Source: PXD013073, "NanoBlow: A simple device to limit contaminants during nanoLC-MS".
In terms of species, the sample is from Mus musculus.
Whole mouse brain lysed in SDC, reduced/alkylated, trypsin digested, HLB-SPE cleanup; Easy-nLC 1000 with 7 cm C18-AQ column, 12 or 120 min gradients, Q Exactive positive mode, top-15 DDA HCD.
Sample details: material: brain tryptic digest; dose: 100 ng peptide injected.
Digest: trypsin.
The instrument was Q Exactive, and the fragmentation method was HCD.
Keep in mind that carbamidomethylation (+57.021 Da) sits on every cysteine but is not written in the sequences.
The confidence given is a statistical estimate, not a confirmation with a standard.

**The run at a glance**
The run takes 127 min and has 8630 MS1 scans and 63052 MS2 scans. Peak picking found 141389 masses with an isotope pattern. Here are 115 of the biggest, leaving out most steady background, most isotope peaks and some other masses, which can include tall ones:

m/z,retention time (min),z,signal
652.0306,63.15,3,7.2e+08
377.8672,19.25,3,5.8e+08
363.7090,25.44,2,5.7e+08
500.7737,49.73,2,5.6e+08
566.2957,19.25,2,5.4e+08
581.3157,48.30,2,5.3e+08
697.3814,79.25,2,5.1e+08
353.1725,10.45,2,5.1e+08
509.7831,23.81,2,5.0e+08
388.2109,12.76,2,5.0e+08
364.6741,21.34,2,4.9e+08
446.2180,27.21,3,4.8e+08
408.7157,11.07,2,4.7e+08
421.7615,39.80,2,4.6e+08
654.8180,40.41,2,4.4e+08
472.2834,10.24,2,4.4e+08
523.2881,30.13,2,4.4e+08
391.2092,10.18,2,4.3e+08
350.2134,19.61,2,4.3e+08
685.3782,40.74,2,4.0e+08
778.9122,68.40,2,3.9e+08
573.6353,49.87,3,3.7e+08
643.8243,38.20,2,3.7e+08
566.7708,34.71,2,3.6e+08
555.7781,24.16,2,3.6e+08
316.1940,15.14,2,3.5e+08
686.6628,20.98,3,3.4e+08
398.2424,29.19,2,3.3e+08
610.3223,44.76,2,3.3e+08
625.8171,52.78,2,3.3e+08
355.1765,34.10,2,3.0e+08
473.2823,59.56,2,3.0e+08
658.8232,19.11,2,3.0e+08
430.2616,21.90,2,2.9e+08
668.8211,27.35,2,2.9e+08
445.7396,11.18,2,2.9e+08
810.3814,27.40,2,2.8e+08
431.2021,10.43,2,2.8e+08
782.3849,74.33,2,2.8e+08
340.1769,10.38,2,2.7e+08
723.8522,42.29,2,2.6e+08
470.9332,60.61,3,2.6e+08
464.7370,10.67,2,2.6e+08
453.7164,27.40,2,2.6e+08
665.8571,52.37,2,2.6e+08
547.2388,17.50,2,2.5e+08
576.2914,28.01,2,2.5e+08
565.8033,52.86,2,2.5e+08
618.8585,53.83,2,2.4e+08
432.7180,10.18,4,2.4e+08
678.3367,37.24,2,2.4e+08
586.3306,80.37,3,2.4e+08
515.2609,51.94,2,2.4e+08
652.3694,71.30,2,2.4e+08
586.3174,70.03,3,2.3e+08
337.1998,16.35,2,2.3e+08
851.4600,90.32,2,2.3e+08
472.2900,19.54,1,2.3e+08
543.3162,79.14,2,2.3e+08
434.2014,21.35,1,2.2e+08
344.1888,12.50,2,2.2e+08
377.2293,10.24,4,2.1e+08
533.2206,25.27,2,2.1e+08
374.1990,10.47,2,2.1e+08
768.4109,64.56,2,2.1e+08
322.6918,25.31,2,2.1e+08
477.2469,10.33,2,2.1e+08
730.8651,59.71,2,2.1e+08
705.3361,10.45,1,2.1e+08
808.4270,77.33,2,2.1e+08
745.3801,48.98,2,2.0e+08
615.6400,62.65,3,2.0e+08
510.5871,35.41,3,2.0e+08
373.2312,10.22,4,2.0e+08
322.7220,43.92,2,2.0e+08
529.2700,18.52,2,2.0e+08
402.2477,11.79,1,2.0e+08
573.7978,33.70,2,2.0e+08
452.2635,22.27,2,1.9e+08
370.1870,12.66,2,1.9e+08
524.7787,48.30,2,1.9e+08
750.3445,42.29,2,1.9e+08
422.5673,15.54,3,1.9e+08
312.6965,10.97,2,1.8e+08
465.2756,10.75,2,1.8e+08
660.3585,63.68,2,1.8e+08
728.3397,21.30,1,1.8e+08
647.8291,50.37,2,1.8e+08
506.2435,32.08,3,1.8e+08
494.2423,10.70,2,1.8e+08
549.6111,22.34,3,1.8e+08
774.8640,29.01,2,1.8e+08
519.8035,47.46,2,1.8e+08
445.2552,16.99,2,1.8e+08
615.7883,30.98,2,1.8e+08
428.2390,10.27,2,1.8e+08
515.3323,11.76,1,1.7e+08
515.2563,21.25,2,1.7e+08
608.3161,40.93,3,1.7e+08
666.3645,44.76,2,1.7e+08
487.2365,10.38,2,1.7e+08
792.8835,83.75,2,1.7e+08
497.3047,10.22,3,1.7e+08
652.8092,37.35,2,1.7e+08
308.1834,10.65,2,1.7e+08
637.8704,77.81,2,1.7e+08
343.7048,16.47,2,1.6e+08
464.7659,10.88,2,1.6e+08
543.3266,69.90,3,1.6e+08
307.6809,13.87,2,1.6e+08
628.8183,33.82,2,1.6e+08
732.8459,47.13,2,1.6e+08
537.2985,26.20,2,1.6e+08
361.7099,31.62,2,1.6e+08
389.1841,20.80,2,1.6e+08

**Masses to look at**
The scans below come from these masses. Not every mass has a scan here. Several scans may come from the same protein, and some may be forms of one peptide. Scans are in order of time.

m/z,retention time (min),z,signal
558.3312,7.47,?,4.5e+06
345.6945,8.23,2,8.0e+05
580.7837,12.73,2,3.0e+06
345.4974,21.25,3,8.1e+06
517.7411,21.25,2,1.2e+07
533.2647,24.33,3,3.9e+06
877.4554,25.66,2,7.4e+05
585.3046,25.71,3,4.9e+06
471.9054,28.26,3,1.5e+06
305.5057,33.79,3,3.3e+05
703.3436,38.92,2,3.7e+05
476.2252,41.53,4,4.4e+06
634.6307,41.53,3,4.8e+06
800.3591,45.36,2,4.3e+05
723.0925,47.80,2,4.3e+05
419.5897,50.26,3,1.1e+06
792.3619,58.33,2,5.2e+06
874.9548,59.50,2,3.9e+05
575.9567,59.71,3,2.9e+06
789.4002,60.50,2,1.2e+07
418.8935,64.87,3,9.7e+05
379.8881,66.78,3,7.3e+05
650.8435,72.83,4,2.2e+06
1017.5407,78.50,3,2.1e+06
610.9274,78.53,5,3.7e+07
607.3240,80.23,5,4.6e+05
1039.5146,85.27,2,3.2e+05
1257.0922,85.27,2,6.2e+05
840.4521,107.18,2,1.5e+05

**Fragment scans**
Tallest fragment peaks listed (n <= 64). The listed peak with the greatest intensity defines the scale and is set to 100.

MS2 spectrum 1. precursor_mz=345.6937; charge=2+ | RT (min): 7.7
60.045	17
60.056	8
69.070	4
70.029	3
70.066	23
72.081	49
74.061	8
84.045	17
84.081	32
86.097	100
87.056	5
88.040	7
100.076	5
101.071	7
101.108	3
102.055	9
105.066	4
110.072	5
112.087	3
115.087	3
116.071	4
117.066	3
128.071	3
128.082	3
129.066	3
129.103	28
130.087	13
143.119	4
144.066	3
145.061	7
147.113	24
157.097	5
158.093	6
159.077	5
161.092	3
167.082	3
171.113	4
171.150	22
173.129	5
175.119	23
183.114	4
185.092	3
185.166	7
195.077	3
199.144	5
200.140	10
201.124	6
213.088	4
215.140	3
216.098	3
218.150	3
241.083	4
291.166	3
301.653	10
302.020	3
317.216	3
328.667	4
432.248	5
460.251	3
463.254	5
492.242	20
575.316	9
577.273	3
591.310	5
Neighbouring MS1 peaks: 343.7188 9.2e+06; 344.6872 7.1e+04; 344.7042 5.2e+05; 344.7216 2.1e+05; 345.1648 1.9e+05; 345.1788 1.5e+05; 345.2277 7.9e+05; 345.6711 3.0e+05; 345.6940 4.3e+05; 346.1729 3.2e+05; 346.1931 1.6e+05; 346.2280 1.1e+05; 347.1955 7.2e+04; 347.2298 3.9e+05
Best candidate: VSVNSGK
Certainty: 45%
Lower-ranked matches: VVSNSGK [15%]
Source protein: Alpha-protein kinase 1 (Alpk1, Q9CXB8), if the peptide is right
Fragment matches, taking the likeliest candidate:
* 72.081 = V immonium
* 84.081 = K-NH3 immonium
* 129.103 = y1-H2O
* 147.113 = y1
* 60.045 = S immonium
* 130.087 = y1-NH3
* 591.310 = y6
* 87.056 = N immonium
* 291.166 = y3
* 101.108 = K immonium

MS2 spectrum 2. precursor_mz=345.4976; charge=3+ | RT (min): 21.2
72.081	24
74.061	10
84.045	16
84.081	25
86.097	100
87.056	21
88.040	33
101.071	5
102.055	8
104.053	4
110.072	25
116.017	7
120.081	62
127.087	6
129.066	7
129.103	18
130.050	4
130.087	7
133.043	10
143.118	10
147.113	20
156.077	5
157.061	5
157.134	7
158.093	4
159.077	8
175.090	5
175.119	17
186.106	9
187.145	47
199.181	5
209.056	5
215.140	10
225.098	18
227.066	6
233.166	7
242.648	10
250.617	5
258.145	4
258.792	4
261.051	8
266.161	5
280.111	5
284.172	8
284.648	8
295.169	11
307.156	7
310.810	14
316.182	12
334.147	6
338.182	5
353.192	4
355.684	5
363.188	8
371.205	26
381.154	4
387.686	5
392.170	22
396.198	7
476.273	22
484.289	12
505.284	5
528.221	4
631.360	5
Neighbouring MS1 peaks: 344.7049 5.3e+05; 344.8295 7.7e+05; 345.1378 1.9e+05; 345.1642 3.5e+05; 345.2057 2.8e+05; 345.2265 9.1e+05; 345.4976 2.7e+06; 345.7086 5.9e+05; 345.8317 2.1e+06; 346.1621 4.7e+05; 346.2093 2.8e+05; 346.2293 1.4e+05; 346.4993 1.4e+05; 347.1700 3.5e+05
Best candidate: NECFLSHK
Certainty: 99%
Source protein: Albumin (ALB, P02769, Bos taurus), a common contaminant
Fragment matches:
* 86.097 = L/I immonium
* 120.081 = F immonium
* 371.205 = y3
* 84.081 = K-NH3 immonium
* 110.072 = H immonium
* 87.056 = a1
* 147.113 = y1
* 129.103 = y1-H2O
* 225.098 = internal-SH
* 84.045 = E-H2O immonium
* 316.182 = y5++
* 484.289 = y4
* 242.648 = y4++
* 74.061 = y1++
* 133.043 = C(cam) immonium
* 186.106 = y3++
* 102.055 = E immonium
* 284.172 = y2
* 130.087 = y1-NH3
* 396.198 = y6++
* 227.066 = b2-NH3
* 266.161 = y2-H2O
* 631.360 = y5
* 338.182 = internal-LSH
* 387.686 = y6-NH3++
* 353.192 = y3-H2O

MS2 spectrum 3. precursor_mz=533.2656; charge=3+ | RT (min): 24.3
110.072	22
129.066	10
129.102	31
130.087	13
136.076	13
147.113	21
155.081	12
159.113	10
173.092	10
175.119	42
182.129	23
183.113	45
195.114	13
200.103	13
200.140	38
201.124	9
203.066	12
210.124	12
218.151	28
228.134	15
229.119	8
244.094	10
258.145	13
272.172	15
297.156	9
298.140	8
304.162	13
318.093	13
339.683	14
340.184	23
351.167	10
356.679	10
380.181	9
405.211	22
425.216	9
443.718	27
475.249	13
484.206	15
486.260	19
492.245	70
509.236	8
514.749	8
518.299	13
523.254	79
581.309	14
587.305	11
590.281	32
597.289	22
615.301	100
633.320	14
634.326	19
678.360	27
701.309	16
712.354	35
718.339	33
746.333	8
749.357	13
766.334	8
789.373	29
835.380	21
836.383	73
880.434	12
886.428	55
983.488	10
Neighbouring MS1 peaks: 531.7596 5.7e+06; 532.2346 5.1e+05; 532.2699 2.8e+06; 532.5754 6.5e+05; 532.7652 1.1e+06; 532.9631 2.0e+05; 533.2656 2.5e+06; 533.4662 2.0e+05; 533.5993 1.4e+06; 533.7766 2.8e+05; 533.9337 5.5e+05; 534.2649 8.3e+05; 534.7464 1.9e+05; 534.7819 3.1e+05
Best candidate: KEDLEPPAQDQEAK
Certainty: 99%
Source protein: Gamma-synuclein (Sncg, Q9Z0F7)
Fragment matches:
* 615.301 = b5
* 492.245 = y9++
* 886.428 = y8
* 200.140 = y2-H2O
* 712.354 = b6
* 718.339 = y6
* 590.281 = y5
* 129.102 = y1-H2O
* 789.373 = y7
* 218.151 = y2
* 443.718 = y8++
* 405.211 = b7++
* 597.289 = b5-H2O
* 147.113 = y1
* 486.260 = b4
* 701.309 = y6-NH3
* 200.103 = internal-AQ
* 195.114 = internal-PP
* 130.087 = y1-NH3
* 475.249 = y4
* 258.145 = b2
* 587.305 = a5
* 356.679 = b6++
* 983.488 = y9
* 244.094 = internal-QD
* 201.124 = y2-NH3
* 297.156 = internal-PAQ
* 509.236 = internal-PPAQD
* 229.119 = internal-DL

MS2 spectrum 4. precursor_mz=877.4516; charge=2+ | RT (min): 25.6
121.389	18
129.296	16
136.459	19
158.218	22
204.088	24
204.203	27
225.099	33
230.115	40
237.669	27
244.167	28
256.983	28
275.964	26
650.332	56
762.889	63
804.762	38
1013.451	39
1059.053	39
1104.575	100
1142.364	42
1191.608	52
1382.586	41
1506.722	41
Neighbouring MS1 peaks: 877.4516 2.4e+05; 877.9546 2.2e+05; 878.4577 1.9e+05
Best candidate: TQPVHSPPPQGEPSAPK
Certainty: 90%
Source protein: Neural cell adhesion molecule 1 (Ncam1, A0A0A6YY91)
Fragment matches:
* 1104.575 = y11
* 650.332 = b6
* 1191.608 = y12
* 230.115 = b2
* 225.099 = internal-HS
* 244.167 = y2

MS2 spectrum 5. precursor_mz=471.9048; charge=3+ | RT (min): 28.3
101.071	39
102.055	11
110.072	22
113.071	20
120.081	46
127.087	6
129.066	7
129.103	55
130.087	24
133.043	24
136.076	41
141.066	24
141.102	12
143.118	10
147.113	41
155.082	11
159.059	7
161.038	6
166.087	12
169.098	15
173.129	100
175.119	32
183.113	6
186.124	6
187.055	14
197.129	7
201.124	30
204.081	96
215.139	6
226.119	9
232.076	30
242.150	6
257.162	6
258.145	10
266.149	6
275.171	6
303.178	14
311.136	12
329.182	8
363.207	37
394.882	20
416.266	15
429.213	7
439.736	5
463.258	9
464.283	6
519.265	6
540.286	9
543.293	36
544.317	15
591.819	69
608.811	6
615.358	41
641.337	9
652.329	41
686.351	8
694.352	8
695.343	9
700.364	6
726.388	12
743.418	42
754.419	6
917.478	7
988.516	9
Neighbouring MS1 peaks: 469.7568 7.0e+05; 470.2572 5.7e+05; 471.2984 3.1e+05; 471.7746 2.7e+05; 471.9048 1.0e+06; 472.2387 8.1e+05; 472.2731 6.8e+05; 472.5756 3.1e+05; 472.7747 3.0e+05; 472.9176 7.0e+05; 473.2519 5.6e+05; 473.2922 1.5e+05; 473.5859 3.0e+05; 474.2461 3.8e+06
Best candidate: CAPPAYLTHQQK
Certainty: 99%
Source protein: NADH dehydrogenase [ubiquinone] 1 beta subcomplex subunit 9 (Ndufb9, Q9CQJ8)
Fragment matches:
* 204.081 = a2
* 591.819 = y10++
* 129.103 = y1-H2O
* 147.113 = y1
* 136.076 = Y immonium
* 101.071 = Q immonium
* 543.293 = y9++
* 232.076 = b2
* 133.043 = a1
* 130.087 = y1-NH3
* 110.072 = H immonium
* 394.882 = y10+++
* 258.145 = y2-NH3
* 641.337 = y5
* 988.516 = y8
* 540.286 = y4
* 917.478 = y7
* 429.213 = internal-PPAY
* 754.419 = y6
* 257.162 = y2-H2O
* 266.149 = internal-APP
* 275.171 = y2

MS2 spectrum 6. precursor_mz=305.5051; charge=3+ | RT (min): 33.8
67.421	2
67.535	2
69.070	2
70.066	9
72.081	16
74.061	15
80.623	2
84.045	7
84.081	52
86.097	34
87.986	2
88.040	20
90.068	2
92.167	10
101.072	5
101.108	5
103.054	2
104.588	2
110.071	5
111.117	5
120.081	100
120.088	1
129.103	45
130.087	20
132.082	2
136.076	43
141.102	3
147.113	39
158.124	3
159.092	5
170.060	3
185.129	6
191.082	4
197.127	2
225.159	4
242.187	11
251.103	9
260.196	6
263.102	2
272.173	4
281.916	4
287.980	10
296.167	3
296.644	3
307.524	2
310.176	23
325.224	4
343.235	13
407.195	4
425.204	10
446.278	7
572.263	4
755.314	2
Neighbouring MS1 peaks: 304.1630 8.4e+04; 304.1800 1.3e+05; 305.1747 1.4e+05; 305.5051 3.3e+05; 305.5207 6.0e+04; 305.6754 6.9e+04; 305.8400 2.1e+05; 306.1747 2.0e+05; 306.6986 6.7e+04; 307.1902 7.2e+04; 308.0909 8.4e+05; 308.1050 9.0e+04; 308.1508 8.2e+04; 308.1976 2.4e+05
Best candidate: KLTFDYK
Certainty: 99%
Source protein: Serine/threonine-protein phosphatase 2A activator (Ptpa, P58389)
Fragment matches:
* 120.081 = F immonium
* 84.081 = K-NH3 immonium
* 129.103 = y1-H2O
* 136.076 = Y immonium
* 147.113 = y1
* 86.097 = L/I immonium
* 310.176 = y2
* 130.087 = y1-NH3
* 88.040 = D immonium
* 74.061 = y1++
* 343.235 = b3
* 242.187 = b2
* 425.204 = y3
* 101.108 = a1
* 407.195 = y3-H2O
* 225.159 = b2-NH3
* 325.224 = b3-H2O
* 263.102 = internal-FD

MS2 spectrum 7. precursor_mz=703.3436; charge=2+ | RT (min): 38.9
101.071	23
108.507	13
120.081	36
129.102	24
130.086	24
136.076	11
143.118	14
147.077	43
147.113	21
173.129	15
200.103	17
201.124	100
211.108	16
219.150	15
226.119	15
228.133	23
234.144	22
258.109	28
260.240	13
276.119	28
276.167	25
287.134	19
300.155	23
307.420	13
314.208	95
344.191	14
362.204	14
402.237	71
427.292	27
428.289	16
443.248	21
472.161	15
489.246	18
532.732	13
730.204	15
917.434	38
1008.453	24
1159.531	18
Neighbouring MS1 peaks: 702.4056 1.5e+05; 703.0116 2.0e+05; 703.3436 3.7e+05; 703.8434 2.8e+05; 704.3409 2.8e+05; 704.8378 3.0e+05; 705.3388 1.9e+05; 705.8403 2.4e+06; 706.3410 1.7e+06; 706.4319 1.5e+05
Best candidate: unknown

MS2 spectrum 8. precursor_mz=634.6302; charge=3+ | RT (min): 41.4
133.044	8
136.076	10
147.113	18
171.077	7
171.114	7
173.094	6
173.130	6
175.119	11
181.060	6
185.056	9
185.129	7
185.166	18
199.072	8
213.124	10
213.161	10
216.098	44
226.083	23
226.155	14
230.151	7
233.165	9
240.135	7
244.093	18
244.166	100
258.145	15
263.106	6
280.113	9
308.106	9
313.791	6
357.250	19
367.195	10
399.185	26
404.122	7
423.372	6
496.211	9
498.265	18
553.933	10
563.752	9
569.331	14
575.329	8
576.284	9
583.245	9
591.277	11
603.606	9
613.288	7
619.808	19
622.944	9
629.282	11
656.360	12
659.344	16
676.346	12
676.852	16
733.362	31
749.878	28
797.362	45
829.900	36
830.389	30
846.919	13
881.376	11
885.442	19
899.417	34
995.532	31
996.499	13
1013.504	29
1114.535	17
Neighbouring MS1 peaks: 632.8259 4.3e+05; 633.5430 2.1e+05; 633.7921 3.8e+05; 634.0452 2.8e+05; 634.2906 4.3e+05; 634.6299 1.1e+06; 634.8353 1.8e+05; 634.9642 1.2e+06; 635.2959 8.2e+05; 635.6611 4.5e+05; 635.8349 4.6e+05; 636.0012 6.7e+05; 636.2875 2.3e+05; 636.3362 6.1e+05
Against scan 2, this peptide measures about 867.40 Da heavier. The peaks in common include that scan's y1. Shifted by that mass, divided by the ion's charge: scan 2's y3++ to 619.808 (y11++ here), y4++ to 676.346 (y12++ here), y5++ to 749.878 (y13++ here), y6++ to 829.900 (y14++ here).
Best candidate: NECFLSHKDDSPDLPK
Certainty: 99%
Source protein: Albumin (ALB, P02769, Bos taurus), a common contaminant
Fragment matches:
* 244.166 = y2
* 216.098 = a2
* 829.900 = y14++
* 749.878 = y13++
* 226.083 = b2-H2O
* 357.250 = y3
* 619.808 = y11++
* 244.093 = b2
* 147.113 = y1
* 676.852 = y12++ M+1
* 226.155 = y2-H2O
* 569.331 = y5
* 996.499 = y9-H2O
* 656.360 = y6
* 676.346 = y12++
* 496.211 = internal-HKDD
* 576.284 = y10++
* 133.044 = C(cam) immonium
* 404.122 = b3

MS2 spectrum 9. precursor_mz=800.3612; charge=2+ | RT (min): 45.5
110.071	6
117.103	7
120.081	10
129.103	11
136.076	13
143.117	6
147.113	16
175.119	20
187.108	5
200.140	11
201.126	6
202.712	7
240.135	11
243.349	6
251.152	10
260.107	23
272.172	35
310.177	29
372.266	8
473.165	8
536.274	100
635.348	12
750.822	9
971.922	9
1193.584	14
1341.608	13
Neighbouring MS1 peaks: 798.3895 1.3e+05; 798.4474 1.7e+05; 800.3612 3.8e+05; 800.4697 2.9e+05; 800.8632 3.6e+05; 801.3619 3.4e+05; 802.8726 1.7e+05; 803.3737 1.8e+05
Best candidate: VCM[+15.9949]DLNDTVPEYK
Certainty: 99%
Source protein: Guanine deaminase (Gda, Q9R111)
Fragment matches:
* 536.274 = y4
* 310.177 = y2
* 260.107 = b2
* 147.113 = y1
* 1193.584 = y10
* 136.076 = Y immonium
* 635.348 = y5
* 129.103 = y1-H2O
* 750.822 = y12++
* 201.126 = internal-TV

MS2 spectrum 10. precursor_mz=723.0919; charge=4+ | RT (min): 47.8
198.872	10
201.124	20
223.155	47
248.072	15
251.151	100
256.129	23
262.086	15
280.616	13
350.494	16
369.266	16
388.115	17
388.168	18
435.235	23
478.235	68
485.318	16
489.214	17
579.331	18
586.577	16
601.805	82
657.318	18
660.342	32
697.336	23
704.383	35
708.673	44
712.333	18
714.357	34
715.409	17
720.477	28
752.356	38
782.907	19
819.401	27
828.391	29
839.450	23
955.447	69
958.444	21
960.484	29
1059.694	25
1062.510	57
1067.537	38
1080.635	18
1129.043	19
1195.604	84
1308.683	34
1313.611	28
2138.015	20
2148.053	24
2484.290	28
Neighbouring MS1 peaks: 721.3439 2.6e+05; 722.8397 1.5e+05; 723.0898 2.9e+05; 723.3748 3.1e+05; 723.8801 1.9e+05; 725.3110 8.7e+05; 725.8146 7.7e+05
Best candidate: VTCSSVMPLATQHYGEATPTTSHQER via the M+1 peak
Certainty: 60%
Source protein: Erythrocyte membrane protein band 4.1 like 1 (Epb41l1, E9PV14), if the peptide is right
Fragment matches:
* 478.235 = y8++
* 1062.510 = y19++
* 708.673 = y19+++
* 752.356 = y20+++
* 1313.611 = y12
* 958.444 = b18-H2O++
* 201.124 = b2

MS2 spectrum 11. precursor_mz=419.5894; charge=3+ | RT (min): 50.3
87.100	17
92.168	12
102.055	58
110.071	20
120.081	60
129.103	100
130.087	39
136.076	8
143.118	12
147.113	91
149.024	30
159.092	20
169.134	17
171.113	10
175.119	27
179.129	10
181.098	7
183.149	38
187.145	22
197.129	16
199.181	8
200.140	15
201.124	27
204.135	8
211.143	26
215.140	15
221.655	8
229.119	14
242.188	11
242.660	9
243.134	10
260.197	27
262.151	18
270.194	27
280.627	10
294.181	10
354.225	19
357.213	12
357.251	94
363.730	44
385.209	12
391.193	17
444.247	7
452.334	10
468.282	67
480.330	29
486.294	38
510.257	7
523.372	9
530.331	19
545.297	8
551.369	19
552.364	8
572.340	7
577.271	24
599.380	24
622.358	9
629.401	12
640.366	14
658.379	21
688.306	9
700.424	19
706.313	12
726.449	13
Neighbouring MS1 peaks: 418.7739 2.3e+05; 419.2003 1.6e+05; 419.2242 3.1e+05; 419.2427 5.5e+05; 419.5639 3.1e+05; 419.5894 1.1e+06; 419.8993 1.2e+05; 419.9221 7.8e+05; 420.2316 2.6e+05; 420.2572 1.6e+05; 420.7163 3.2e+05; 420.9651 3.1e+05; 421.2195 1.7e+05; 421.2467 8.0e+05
Best candidate: IKDLSTIEPLK
Certainty: 65%
Lower-ranked matches: LKDISTLEPLK [30%]
Source protein: Acidic leucine-rich nuclear phosphoprotein 32 family member A (Anp32a, O35381) (or a close relative)
Fragment matches, taking the likeliest candidate:
* 129.103 = y1-H2O
* 357.251 = y3
* 147.113 = y1
* 468.282 = y4-H2O
* 102.055 = E immonium
* 130.087 = y1-NH3
* 486.294 = y4
* 260.197 = y2
* 599.380 = y5
* 658.379 = b6
* 700.424 = y6
* 640.366 = b6-H2O
* 357.213 = b3
* 242.188 = b2
* 179.129 = y3++
* 444.247 = internal-KDLS
* 572.340 = y10++

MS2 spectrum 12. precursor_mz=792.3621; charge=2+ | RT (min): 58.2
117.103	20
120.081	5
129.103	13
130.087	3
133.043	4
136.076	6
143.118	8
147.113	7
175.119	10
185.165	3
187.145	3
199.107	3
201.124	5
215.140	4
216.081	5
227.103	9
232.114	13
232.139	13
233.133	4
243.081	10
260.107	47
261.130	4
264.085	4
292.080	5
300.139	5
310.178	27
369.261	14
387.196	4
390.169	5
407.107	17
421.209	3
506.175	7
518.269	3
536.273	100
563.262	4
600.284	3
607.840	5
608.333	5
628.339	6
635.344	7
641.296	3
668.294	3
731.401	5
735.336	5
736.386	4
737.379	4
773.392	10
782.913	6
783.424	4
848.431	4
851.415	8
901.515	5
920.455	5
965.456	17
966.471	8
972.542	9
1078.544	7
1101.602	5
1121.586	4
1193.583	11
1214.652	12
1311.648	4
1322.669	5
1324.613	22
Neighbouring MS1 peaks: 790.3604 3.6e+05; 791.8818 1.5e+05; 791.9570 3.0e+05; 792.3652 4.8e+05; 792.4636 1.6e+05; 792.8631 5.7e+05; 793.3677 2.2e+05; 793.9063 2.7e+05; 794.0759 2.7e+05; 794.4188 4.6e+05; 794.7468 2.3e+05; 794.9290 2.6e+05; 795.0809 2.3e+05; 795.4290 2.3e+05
Relative to scan 9, the neutral mass is about 16.00 Da lighter. The peaks in common include that scan's b2, y1, y2, y4, y5 and y10.
Best candidate: VCMDLNDTVPEYK
Certainty: 99%
Source protein: Guanine deaminase (Gda, Q9R111)
Fragment matches:
* 536.273 = y4
* 260.107 = b2
* 310.178 = y2
* 1324.613 = y11
* 407.107 = internal-CMD
* 965.456 = y8
* 232.114 = a2
* 129.103 = y1-H2O
* 1193.583 = y10
* 227.103 = internal-PE
* 851.415 = y7
* 506.175 = b4
* 1078.544 = y9
* 635.344 = y5
* 147.113 = y1
* 136.076 = Y immonium
* 292.080 = internal-CM
* 390.169 = internal-PEY
* 201.124 = internal-TV
* 133.043 = C(cam) immonium
* 264.085 = internal-CM-CO
* 736.386 = y6
* 130.087 = y1-NH3
* 199.107 = internal-PE-CO
* 421.209 = y3-H2O

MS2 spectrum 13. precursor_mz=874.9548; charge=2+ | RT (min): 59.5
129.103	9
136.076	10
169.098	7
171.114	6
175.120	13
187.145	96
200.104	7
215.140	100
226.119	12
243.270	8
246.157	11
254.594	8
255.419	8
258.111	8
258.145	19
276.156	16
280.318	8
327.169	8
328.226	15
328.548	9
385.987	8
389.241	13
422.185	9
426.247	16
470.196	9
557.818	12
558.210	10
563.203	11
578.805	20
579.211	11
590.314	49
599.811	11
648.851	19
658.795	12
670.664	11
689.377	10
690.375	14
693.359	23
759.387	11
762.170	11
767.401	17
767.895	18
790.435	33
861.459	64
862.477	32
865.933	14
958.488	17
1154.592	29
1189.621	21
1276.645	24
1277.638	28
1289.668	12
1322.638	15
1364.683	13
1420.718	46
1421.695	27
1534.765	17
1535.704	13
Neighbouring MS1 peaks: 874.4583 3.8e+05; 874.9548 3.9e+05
Best candidate: TLLGSSDNVATVSNIEK via the M+1 peak
Certainty: 55%
Lower-ranked matches: TLLGSSDN[+0.9840]VATVSNIEK [10%]
Source protein: Soluble lamin-associated protein of 75 kDa (Fam169a, Q5XG69), if the peptide is right
Fragment matches, taking the likeliest candidate:
* 215.140 = b2
* 187.145 = a2
* 861.459 = y8
* 590.314 = y5
* 1420.718 = y14
* 790.435 = y7
* 1277.638 = y12 M+1
* 1276.645 = y12
* 1189.621 = y11
* 258.145 = y2-H2O
* 958.488 = b10
* 767.401 = y15++
* 276.156 = y2
* 328.226 = b3
* 690.375 = y6 M+1
* 865.933 = p-NH3++
* 389.241 = y3
* 689.377 = y6
* 129.103 = y1-H2O
* 171.114 = internal-LG

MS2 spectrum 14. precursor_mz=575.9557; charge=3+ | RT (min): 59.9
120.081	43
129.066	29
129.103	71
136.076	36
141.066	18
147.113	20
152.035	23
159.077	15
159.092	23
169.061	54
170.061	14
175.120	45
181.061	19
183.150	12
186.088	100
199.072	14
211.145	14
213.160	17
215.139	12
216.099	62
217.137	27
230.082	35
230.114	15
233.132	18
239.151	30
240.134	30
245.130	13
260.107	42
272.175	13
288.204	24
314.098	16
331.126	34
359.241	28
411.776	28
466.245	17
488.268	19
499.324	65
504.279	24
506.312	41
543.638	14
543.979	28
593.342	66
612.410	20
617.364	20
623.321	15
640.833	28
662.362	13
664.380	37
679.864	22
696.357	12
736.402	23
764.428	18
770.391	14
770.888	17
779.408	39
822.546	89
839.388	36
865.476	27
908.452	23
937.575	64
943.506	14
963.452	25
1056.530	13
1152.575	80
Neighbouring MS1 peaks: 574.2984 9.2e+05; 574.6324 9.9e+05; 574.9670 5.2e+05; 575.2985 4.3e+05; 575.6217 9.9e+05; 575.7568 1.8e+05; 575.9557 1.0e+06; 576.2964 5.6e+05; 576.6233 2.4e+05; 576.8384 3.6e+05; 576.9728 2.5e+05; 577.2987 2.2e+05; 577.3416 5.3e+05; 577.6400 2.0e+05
Best candidate: GQMQKPFEDASFALR via the M+1 peak
Certainty: 75%
Lower-ranked matches: GQMEKPFEDASFALR [15%]
Source protein: Peptidyl-prolyl cis-trans isomerase NIMA-interacting 1 (Pin1, Q9QUR7), if the peptide is right
Fragment matches, taking the likeliest candidate:
* 186.088 = b2
* 1152.575 = y10
* 593.342 = y5
* 169.061 = b2-NH3
* 175.120 = y1
* 120.081 = F immonium
* 506.312 = y4
* 779.408 = y7
* 664.380 = y6
* 640.833 = y11++
* 359.241 = y3
* 288.204 = y2
* 908.452 = y8
* 770.888 = y13++ M+1
* 770.391 = y13++
* 696.357 = y12-NH3++
Likely interfering peptide: SQDPIIPALAK [z=2] - y1 147.113, b2 216.099, b3 331.126, y5 499.324, y6 612.410, y8 822.546, y9 937.575

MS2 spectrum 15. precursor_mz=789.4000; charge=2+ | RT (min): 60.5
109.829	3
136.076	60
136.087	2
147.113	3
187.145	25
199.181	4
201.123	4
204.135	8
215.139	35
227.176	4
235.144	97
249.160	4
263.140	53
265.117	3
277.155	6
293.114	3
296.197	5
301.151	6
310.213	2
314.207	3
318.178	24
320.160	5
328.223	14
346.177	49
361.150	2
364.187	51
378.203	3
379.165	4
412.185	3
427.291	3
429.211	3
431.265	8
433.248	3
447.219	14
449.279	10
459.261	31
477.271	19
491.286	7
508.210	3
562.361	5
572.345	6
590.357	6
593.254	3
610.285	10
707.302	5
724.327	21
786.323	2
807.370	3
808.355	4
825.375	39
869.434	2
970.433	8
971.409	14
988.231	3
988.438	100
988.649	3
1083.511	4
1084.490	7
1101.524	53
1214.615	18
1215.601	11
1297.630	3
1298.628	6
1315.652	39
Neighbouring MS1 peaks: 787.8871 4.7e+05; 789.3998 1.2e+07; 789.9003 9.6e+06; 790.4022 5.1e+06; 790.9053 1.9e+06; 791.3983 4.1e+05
Best candidate: YVTLIYTNYENGK
Certainty: 99%
Source protein: Glutathione S-transferase P 1 (Gstp1, P19157)
Fragment matches:
* 988.438 = y8
* 235.144 = a2
* 136.076 = Y immonium
* 1101.524 = y9
* 263.140 = b2
* 364.187 = b3
* 346.177 = b3-H2O
* 1315.652 = y11
* 825.375 = y7
* 215.139 = internal-TL
* 459.261 = b4-H2O
* 187.145 = internal-TL-CO
* 318.178 = y3
* 724.327 = y6
* 477.271 = b4
* 1214.615 = y10
* 328.223 = internal-TLI
* 447.219 = y4
* 971.409 = y8-NH3
* 610.285 = y5
* 449.279 = a4
* 970.433 = y8-H2O
* 204.135 = y2
* 491.286 = internal-TLIY
* 1084.490 = y9-NH3
* 277.155 = internal-IY
* 572.345 = b5-H2O
* 1298.628 = y11-NH3
* 590.357 = b5
* 301.151 = y3-NH3
* 562.361 = a5
* 296.197 = internal-VTL-H2O
* 707.302 = y6-NH3
* 808.355 = y7-NH3
* 201.123 = internal-VT
* 379.165 = internal-YTN
* 249.160 = internal-IY-CO
* 1083.511 = y9-H2O
* 199.181 = internal-LI-CO
* 227.176 = internal-LI
* 429.211 = y4-H2O
* 427.291 = internal-VTLI
* 314.207 = internal-VTL
* 293.114 = internal-YE
* 593.254 = y5-NH3
* 265.117 = internal-YT
* 147.113 = y1
* 807.370 = y7-H2O
* 378.203 = internal-IYT
* 361.150 = internal-YTN-H2O
* 310.213 = internal-TLI-H2O

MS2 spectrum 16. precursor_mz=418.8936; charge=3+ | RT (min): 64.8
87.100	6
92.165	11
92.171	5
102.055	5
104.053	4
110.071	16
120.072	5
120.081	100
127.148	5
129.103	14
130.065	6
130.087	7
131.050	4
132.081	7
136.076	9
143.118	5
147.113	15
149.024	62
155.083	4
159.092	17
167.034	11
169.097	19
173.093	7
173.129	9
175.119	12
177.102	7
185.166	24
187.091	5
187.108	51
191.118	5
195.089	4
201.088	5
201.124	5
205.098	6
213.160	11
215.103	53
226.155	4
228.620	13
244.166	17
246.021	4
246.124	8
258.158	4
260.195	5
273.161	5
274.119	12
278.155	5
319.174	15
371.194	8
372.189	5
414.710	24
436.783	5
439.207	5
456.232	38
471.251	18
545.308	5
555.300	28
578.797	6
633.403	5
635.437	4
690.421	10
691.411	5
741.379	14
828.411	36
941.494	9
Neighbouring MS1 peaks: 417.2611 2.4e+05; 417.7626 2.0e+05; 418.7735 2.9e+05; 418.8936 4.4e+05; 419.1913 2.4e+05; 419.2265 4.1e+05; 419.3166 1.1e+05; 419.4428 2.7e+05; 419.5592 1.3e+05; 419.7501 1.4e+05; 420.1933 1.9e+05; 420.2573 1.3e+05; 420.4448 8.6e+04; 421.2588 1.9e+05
Best candidate: VDVLSWVHGSR
Certainty: 99%
Source protein: Glutathione hydrolase 7 (Ggt7, Q99JP7)
Fragment matches:
* 215.103 = b2
* 187.108 = a2
* 456.232 = y4
* 828.411 = y7
* 555.300 = y5
* 414.710 = y7++
* 185.166 = internal-VL-CO
* 471.251 = y8++
* 159.092 = W immonium
* 110.071 = H immonium
* 319.174 = y3
* 741.379 = y6
* 228.620 = y4++
* 274.119 = internal-SW
* 175.119 = y1
* 213.160 = internal-VL
* 173.129 = internal-LS-CO
* 941.494 = y8
* 246.124 = internal-SW-CO
* 371.194 = y6++
* 278.155 = y5++
* 201.124 = internal-LS
* 439.207 = y4-NH3
* 195.089 = internal-HG

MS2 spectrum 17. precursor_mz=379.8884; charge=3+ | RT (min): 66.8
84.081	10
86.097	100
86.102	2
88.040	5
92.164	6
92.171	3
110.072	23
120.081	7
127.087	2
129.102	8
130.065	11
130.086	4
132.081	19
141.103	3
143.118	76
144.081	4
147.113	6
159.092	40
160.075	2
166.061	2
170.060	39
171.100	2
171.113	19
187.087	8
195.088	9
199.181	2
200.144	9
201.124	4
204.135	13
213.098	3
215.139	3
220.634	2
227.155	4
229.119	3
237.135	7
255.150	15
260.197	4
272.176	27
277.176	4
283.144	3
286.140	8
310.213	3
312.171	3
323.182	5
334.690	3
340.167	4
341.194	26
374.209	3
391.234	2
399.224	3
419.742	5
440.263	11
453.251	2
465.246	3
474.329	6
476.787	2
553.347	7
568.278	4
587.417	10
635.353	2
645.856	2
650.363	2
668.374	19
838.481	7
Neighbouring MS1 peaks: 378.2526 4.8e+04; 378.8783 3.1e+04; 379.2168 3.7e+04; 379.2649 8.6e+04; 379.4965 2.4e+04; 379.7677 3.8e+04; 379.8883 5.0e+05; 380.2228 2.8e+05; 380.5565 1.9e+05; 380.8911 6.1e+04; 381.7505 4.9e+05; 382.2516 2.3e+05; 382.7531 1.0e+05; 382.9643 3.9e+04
Best candidate: WIGLDLVHGK
Certainty: 99%
Source protein: T-complex protein 1 subunit alpha (Tcp1, P11983)
Fragment matches:
* 86.097 = L/I immonium
* 143.118 = internal-IG-CO
* 159.092 = W immonium
* 272.176 = a2
* 341.194 = y3
* 110.072 = H immonium
* 171.113 = internal-IG
* 668.374 = y6
* 204.135 = y2
* 440.263 = y4
* 84.081 = K-NH3 immonium
* 195.088 = internal-HG
* 286.140 = internal-GLD
* 129.102 = y1-H2O
* 553.347 = y5
* 838.481 = y8
* 237.135 = internal-VH
* 147.113 = y1
* 88.040 = D immonium
* 419.742 = y8++
* 323.182 = y3-H2O
* 277.176 = y5++
* 201.124 = internal-LD-CO
* 130.086 = y1-NH3
* 399.224 = internal-IGLD
* 229.119 = internal-LD
* 465.246 = internal-DLVH
* 334.690 = y6++
* 374.209 = p-NH3+++
* 171.100 = y3++
* 220.634 = y4++
* 391.234 = y7++
* 650.363 = y6-H2O

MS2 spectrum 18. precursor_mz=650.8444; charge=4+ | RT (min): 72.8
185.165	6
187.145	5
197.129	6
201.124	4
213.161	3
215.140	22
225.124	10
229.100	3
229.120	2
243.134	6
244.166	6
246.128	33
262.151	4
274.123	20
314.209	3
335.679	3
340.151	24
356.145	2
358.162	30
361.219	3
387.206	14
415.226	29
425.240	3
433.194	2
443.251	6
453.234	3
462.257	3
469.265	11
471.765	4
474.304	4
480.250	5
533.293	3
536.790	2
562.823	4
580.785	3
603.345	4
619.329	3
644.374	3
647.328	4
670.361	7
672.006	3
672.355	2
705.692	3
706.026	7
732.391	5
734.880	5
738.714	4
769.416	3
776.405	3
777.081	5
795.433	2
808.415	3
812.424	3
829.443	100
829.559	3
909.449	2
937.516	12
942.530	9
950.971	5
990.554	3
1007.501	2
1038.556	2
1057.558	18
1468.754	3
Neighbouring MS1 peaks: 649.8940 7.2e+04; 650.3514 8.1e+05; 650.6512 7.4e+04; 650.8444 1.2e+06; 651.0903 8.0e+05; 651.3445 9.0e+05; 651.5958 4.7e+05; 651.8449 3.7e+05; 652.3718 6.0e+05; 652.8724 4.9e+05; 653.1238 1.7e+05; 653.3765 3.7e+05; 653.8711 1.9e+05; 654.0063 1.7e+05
Best candidate: CLLVTLASHHPADFTPAVHASLDK
Certainty: 99%
Source protein: Hemoglobin subunit alpha (Hba, P01942) (or a close relative)
Fragment matches:
* 246.128 = a2
* 274.123 = b2
* 387.206 = b3
* 937.516 = y9
* 469.265 = y9++
* 670.361 = y6
* 950.971 = y18++
* 734.880 = y14++
* 738.714 = y21+++
* 462.257 = y4
* 335.679 = y6++
* 776.405 = y22+++
* 1468.754 = y14
* 533.293 = y5
* 672.006 = y19+++
* 314.209 = internal-LVT
* 769.416 = y7
* 705.692 = y20+++
* 433.194 = internal-ASHH
* 1007.501 = y19++
* 1038.556 = y10

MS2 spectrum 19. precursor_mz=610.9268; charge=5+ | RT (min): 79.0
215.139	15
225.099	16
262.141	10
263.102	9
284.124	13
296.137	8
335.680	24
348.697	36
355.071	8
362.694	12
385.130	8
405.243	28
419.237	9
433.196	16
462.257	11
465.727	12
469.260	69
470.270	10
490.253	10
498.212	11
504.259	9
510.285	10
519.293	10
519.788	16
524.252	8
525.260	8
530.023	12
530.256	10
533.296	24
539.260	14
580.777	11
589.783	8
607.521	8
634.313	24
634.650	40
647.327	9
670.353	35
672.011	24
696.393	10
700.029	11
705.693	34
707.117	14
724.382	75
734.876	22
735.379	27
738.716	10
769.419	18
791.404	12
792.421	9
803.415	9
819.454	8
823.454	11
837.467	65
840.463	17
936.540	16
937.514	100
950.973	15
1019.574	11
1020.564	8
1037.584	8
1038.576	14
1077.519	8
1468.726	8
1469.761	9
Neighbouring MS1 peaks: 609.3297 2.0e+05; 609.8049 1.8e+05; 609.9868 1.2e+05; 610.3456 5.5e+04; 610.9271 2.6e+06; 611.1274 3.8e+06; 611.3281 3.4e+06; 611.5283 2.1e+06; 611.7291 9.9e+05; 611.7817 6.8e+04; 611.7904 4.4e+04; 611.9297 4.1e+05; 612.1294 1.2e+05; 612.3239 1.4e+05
Compared with scan 18, this peptide measures about 450.25 Da heavier. Shared peaks include scan 18's y7, y9, y9++, y14++, y18++, y19+++, y20+++ and y21+++. Shifted by that mass: that scan's b2 to 724.382 (b6 here), b3 to 837.467 (b7 here).
Best candidate: LLSHCLLVTLASHHPADFTPAVHASLDK
Certainty: 99%
Source protein: Hemoglobin subunit alpha (Hba, P01942) (or a close relative)
Fragment matches:
* 937.514 = y9
* 724.382 = b6
* 469.260 = y9++
* 837.467 = b7
* 634.650 = y18+++ M+1
* 670.353 = y6
* 705.693 = y20+++
* 735.379 = y14++ M+1
* 533.296 = y5
* 672.011 = y19+++
* 335.680 = y6++
* 634.313 = y18+++
* 734.876 = y14++
* 769.419 = y7
* 840.463 = y8
* 433.196 = internal-ASHH
* 519.788 = y10++
* 936.540 = b8
* 225.099 = internal-SH
* 950.973 = y18++
* 215.139 = internal-TL
* 284.124 = internal-PAD
* 362.694 = b6++
* 1019.574 = b9-H2O
* 462.257 = y4
* 498.212 = internal-LSHC
* 262.141 = y2
* 519.293 = b9++
* 510.285 = b9-H2O++
* 738.716 = y21+++
* 490.253 = y14+++
* 419.237 = b7++
* 263.102 = internal-DF
* 803.415 = y15++
* 385.130 = internal-SHC
* 296.137 = internal-ASH
* 819.454 = b7-H2O
* 607.521 = p-NH3^5
* 1037.584 = b9
* 1020.564 = y10-H2O

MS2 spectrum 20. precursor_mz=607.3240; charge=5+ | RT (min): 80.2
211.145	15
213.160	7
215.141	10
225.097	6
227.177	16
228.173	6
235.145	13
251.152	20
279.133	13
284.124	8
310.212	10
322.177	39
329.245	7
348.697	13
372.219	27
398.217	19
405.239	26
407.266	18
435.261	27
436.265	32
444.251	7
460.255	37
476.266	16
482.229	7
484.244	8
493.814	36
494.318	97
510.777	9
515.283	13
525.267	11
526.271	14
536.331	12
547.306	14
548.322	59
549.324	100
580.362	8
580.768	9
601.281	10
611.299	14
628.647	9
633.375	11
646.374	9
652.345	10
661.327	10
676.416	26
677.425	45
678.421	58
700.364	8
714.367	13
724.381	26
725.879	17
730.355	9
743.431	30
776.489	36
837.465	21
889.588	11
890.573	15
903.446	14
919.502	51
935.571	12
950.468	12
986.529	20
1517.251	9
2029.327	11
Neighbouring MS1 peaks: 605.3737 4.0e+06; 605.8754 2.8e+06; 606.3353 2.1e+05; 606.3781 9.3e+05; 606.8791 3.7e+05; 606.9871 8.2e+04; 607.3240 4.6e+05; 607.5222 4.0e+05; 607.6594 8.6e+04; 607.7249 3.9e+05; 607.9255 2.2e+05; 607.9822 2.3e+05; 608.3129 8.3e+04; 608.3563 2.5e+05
Best candidate: LLSHCLLVTLASHHPADFTPAVHASLD[-18.0106]K
Certainty: 30%
Lower-ranked matches: LLSHCLLVTLASHHPADFTPAVHAS[-18.0106]LDK [10%]
Source protein: Hemoglobin subunit alpha (Hba, P01942) (or a close relative), if the peptide is right
Fragment matches, taking the likeliest candidate:
* 919.502 = y9
* 460.255 = y9++
* 724.381 = b6
* 837.465 = b7
* 725.879 = y14++
* 227.177 = b2
* 611.299 = b5
* 515.283 = y5
* 652.345 = y6
* 510.777 = y10++
* 484.244 = y14+++
* 444.251 = y4

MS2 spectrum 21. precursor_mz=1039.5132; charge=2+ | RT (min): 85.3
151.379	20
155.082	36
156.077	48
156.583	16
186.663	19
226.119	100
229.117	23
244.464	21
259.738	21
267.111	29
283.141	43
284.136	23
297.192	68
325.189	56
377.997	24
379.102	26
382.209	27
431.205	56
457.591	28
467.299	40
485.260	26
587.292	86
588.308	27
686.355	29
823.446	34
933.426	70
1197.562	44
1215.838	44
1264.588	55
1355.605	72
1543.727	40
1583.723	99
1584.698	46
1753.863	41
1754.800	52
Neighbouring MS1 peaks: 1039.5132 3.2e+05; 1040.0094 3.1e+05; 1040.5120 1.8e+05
Best candidate: GPAVGIDLGTTYSCVGVFQH
Certainty: 99%
Source protein: Heat shock cognate 71 kDa protein (Hspa8, P63017)
Fragment matches:
* 226.119 = b3
* 1583.723 = y14
* 587.292 = y5
* 1355.605 = y12
* 933.426 = y8
* 297.192 = a4
* 431.205 = y3
* 325.189 = b4
* 156.077 = y1
* 155.082 = b2
* 686.355 = y6
* 267.111 = y2-NH3
* 382.209 = b5
* 229.117 = internal-ID
* 284.136 = y2

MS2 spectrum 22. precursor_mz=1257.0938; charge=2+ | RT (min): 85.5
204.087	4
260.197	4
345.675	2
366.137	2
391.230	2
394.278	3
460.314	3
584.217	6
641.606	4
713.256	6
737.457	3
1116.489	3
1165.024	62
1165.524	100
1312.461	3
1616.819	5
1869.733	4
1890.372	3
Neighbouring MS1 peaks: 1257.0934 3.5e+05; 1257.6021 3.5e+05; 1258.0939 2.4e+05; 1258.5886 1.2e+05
Best candidate: unidentified

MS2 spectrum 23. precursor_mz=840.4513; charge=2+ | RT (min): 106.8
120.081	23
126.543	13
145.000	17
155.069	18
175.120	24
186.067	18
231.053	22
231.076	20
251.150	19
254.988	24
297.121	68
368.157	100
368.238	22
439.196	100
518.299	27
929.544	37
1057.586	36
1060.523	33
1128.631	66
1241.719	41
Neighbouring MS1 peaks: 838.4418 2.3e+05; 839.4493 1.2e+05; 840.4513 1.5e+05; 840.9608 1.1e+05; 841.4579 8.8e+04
Best candidate: [-17.0265]-QGQAALAQLQAVLTER
Certainty: 90%
Source protein: Tubulin-specific chaperone C (Tbcc, Q8VCN9)
Fragment matches:
* 368.157 = b4
* 439.196 = b5
* 297.121 = b3
* 1128.631 = y10
* 1241.719 = y11
* 929.544 = y8
* 1057.586 = y9
* 518.299 = y4
* 175.120 = y1

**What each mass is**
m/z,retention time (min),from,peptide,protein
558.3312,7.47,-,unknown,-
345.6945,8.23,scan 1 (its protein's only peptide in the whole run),VSVNSGK (only a guess),"Alpk1, if the peptide is right (rests on one peptide)"
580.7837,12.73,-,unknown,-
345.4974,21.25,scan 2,NECFLSHK,"ALB of Bos taurus, a contaminant"
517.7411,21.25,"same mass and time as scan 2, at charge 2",NECFLSHK,"ALB of Bos taurus, a contaminant"
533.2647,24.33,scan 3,KEDLEPPAQDQEAK,Sncg
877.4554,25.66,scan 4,TQPVHSPPPQGEPSAPK,Ncam1
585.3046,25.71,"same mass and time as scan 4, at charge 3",TQPVHSPPPQGEPSAPK,Ncam1
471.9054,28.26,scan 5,CAPPAYLTHQQK,Ndufb9
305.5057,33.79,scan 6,KLTFDYK,Ptpa
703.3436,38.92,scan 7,unknown,-
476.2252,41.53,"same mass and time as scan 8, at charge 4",NECFLSHKDDSPDLPK,"ALB of Bos taurus, a contaminant"
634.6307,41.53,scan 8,NECFLSHKDDSPDLPK,"ALB of Bos taurus, a contaminant"
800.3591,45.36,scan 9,VCM[+15.9949]DLNDTVPEYK,Gda
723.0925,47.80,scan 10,VTCSSVMPLATQHYGEATPTTSHQER via the M+1 peak (uncertain),"Epb41l1, if the peptide is right"
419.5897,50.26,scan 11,IKDLSTIEPLK (I or L uncertain),Anp32a (or a close relative)
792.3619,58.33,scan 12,VCMDLNDTVPEYK,Gda
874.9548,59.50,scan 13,TLLGSSDNVATVSNIEK via the M+1 peak (uncertain),"Fam169a, if the peptide is right"
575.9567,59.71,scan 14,GQMQKPFEDASFALR via the M+1 peak (uncertain),"Pin1, if the peptide is right"
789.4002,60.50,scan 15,YVTLIYTNYENGK,Gstp1
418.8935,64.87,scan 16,VDVLSWVHGSR,Ggt7
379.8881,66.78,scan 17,WIGLDLVHGK,Tcp1
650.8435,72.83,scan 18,CLLVTLASHHPADFTPAVHASLDK,Hba (or a close relative)
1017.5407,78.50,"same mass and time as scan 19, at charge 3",LLSHCLLVTLASHHPADFTPAVHASLDK,Hba (or a close relative)
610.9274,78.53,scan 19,LLSHCLLVTLASHHPADFTPAVHASLDK,Hba (or a close relative)
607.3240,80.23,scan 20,LLSHCLLVTLASHHPADFTPAVHASLD[-18.0106]K (only a guess),"Hba (or a close relative), if the peptide is right"
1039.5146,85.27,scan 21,GPAVGIDLGTTYSCVGVFQH,Hspa8
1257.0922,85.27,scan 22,unknown,-
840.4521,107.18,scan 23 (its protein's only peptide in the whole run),[-17.0265]-QGQAALAQLQAVLTER,Tbcc (rests on one peptide)

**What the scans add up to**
- Scans 2 and 8: 2 peptides of Albumin (ALB, P02769, Bos taurus), a common contaminant. These scans cover residues 123-138 of its 607 residues.
- Scans 18 and 19: 2 peptides of Hemoglobin subunit alpha (Hba, P01942). These scans cover residues 101-128 of its 142 residues. Scan 20 may belong here too.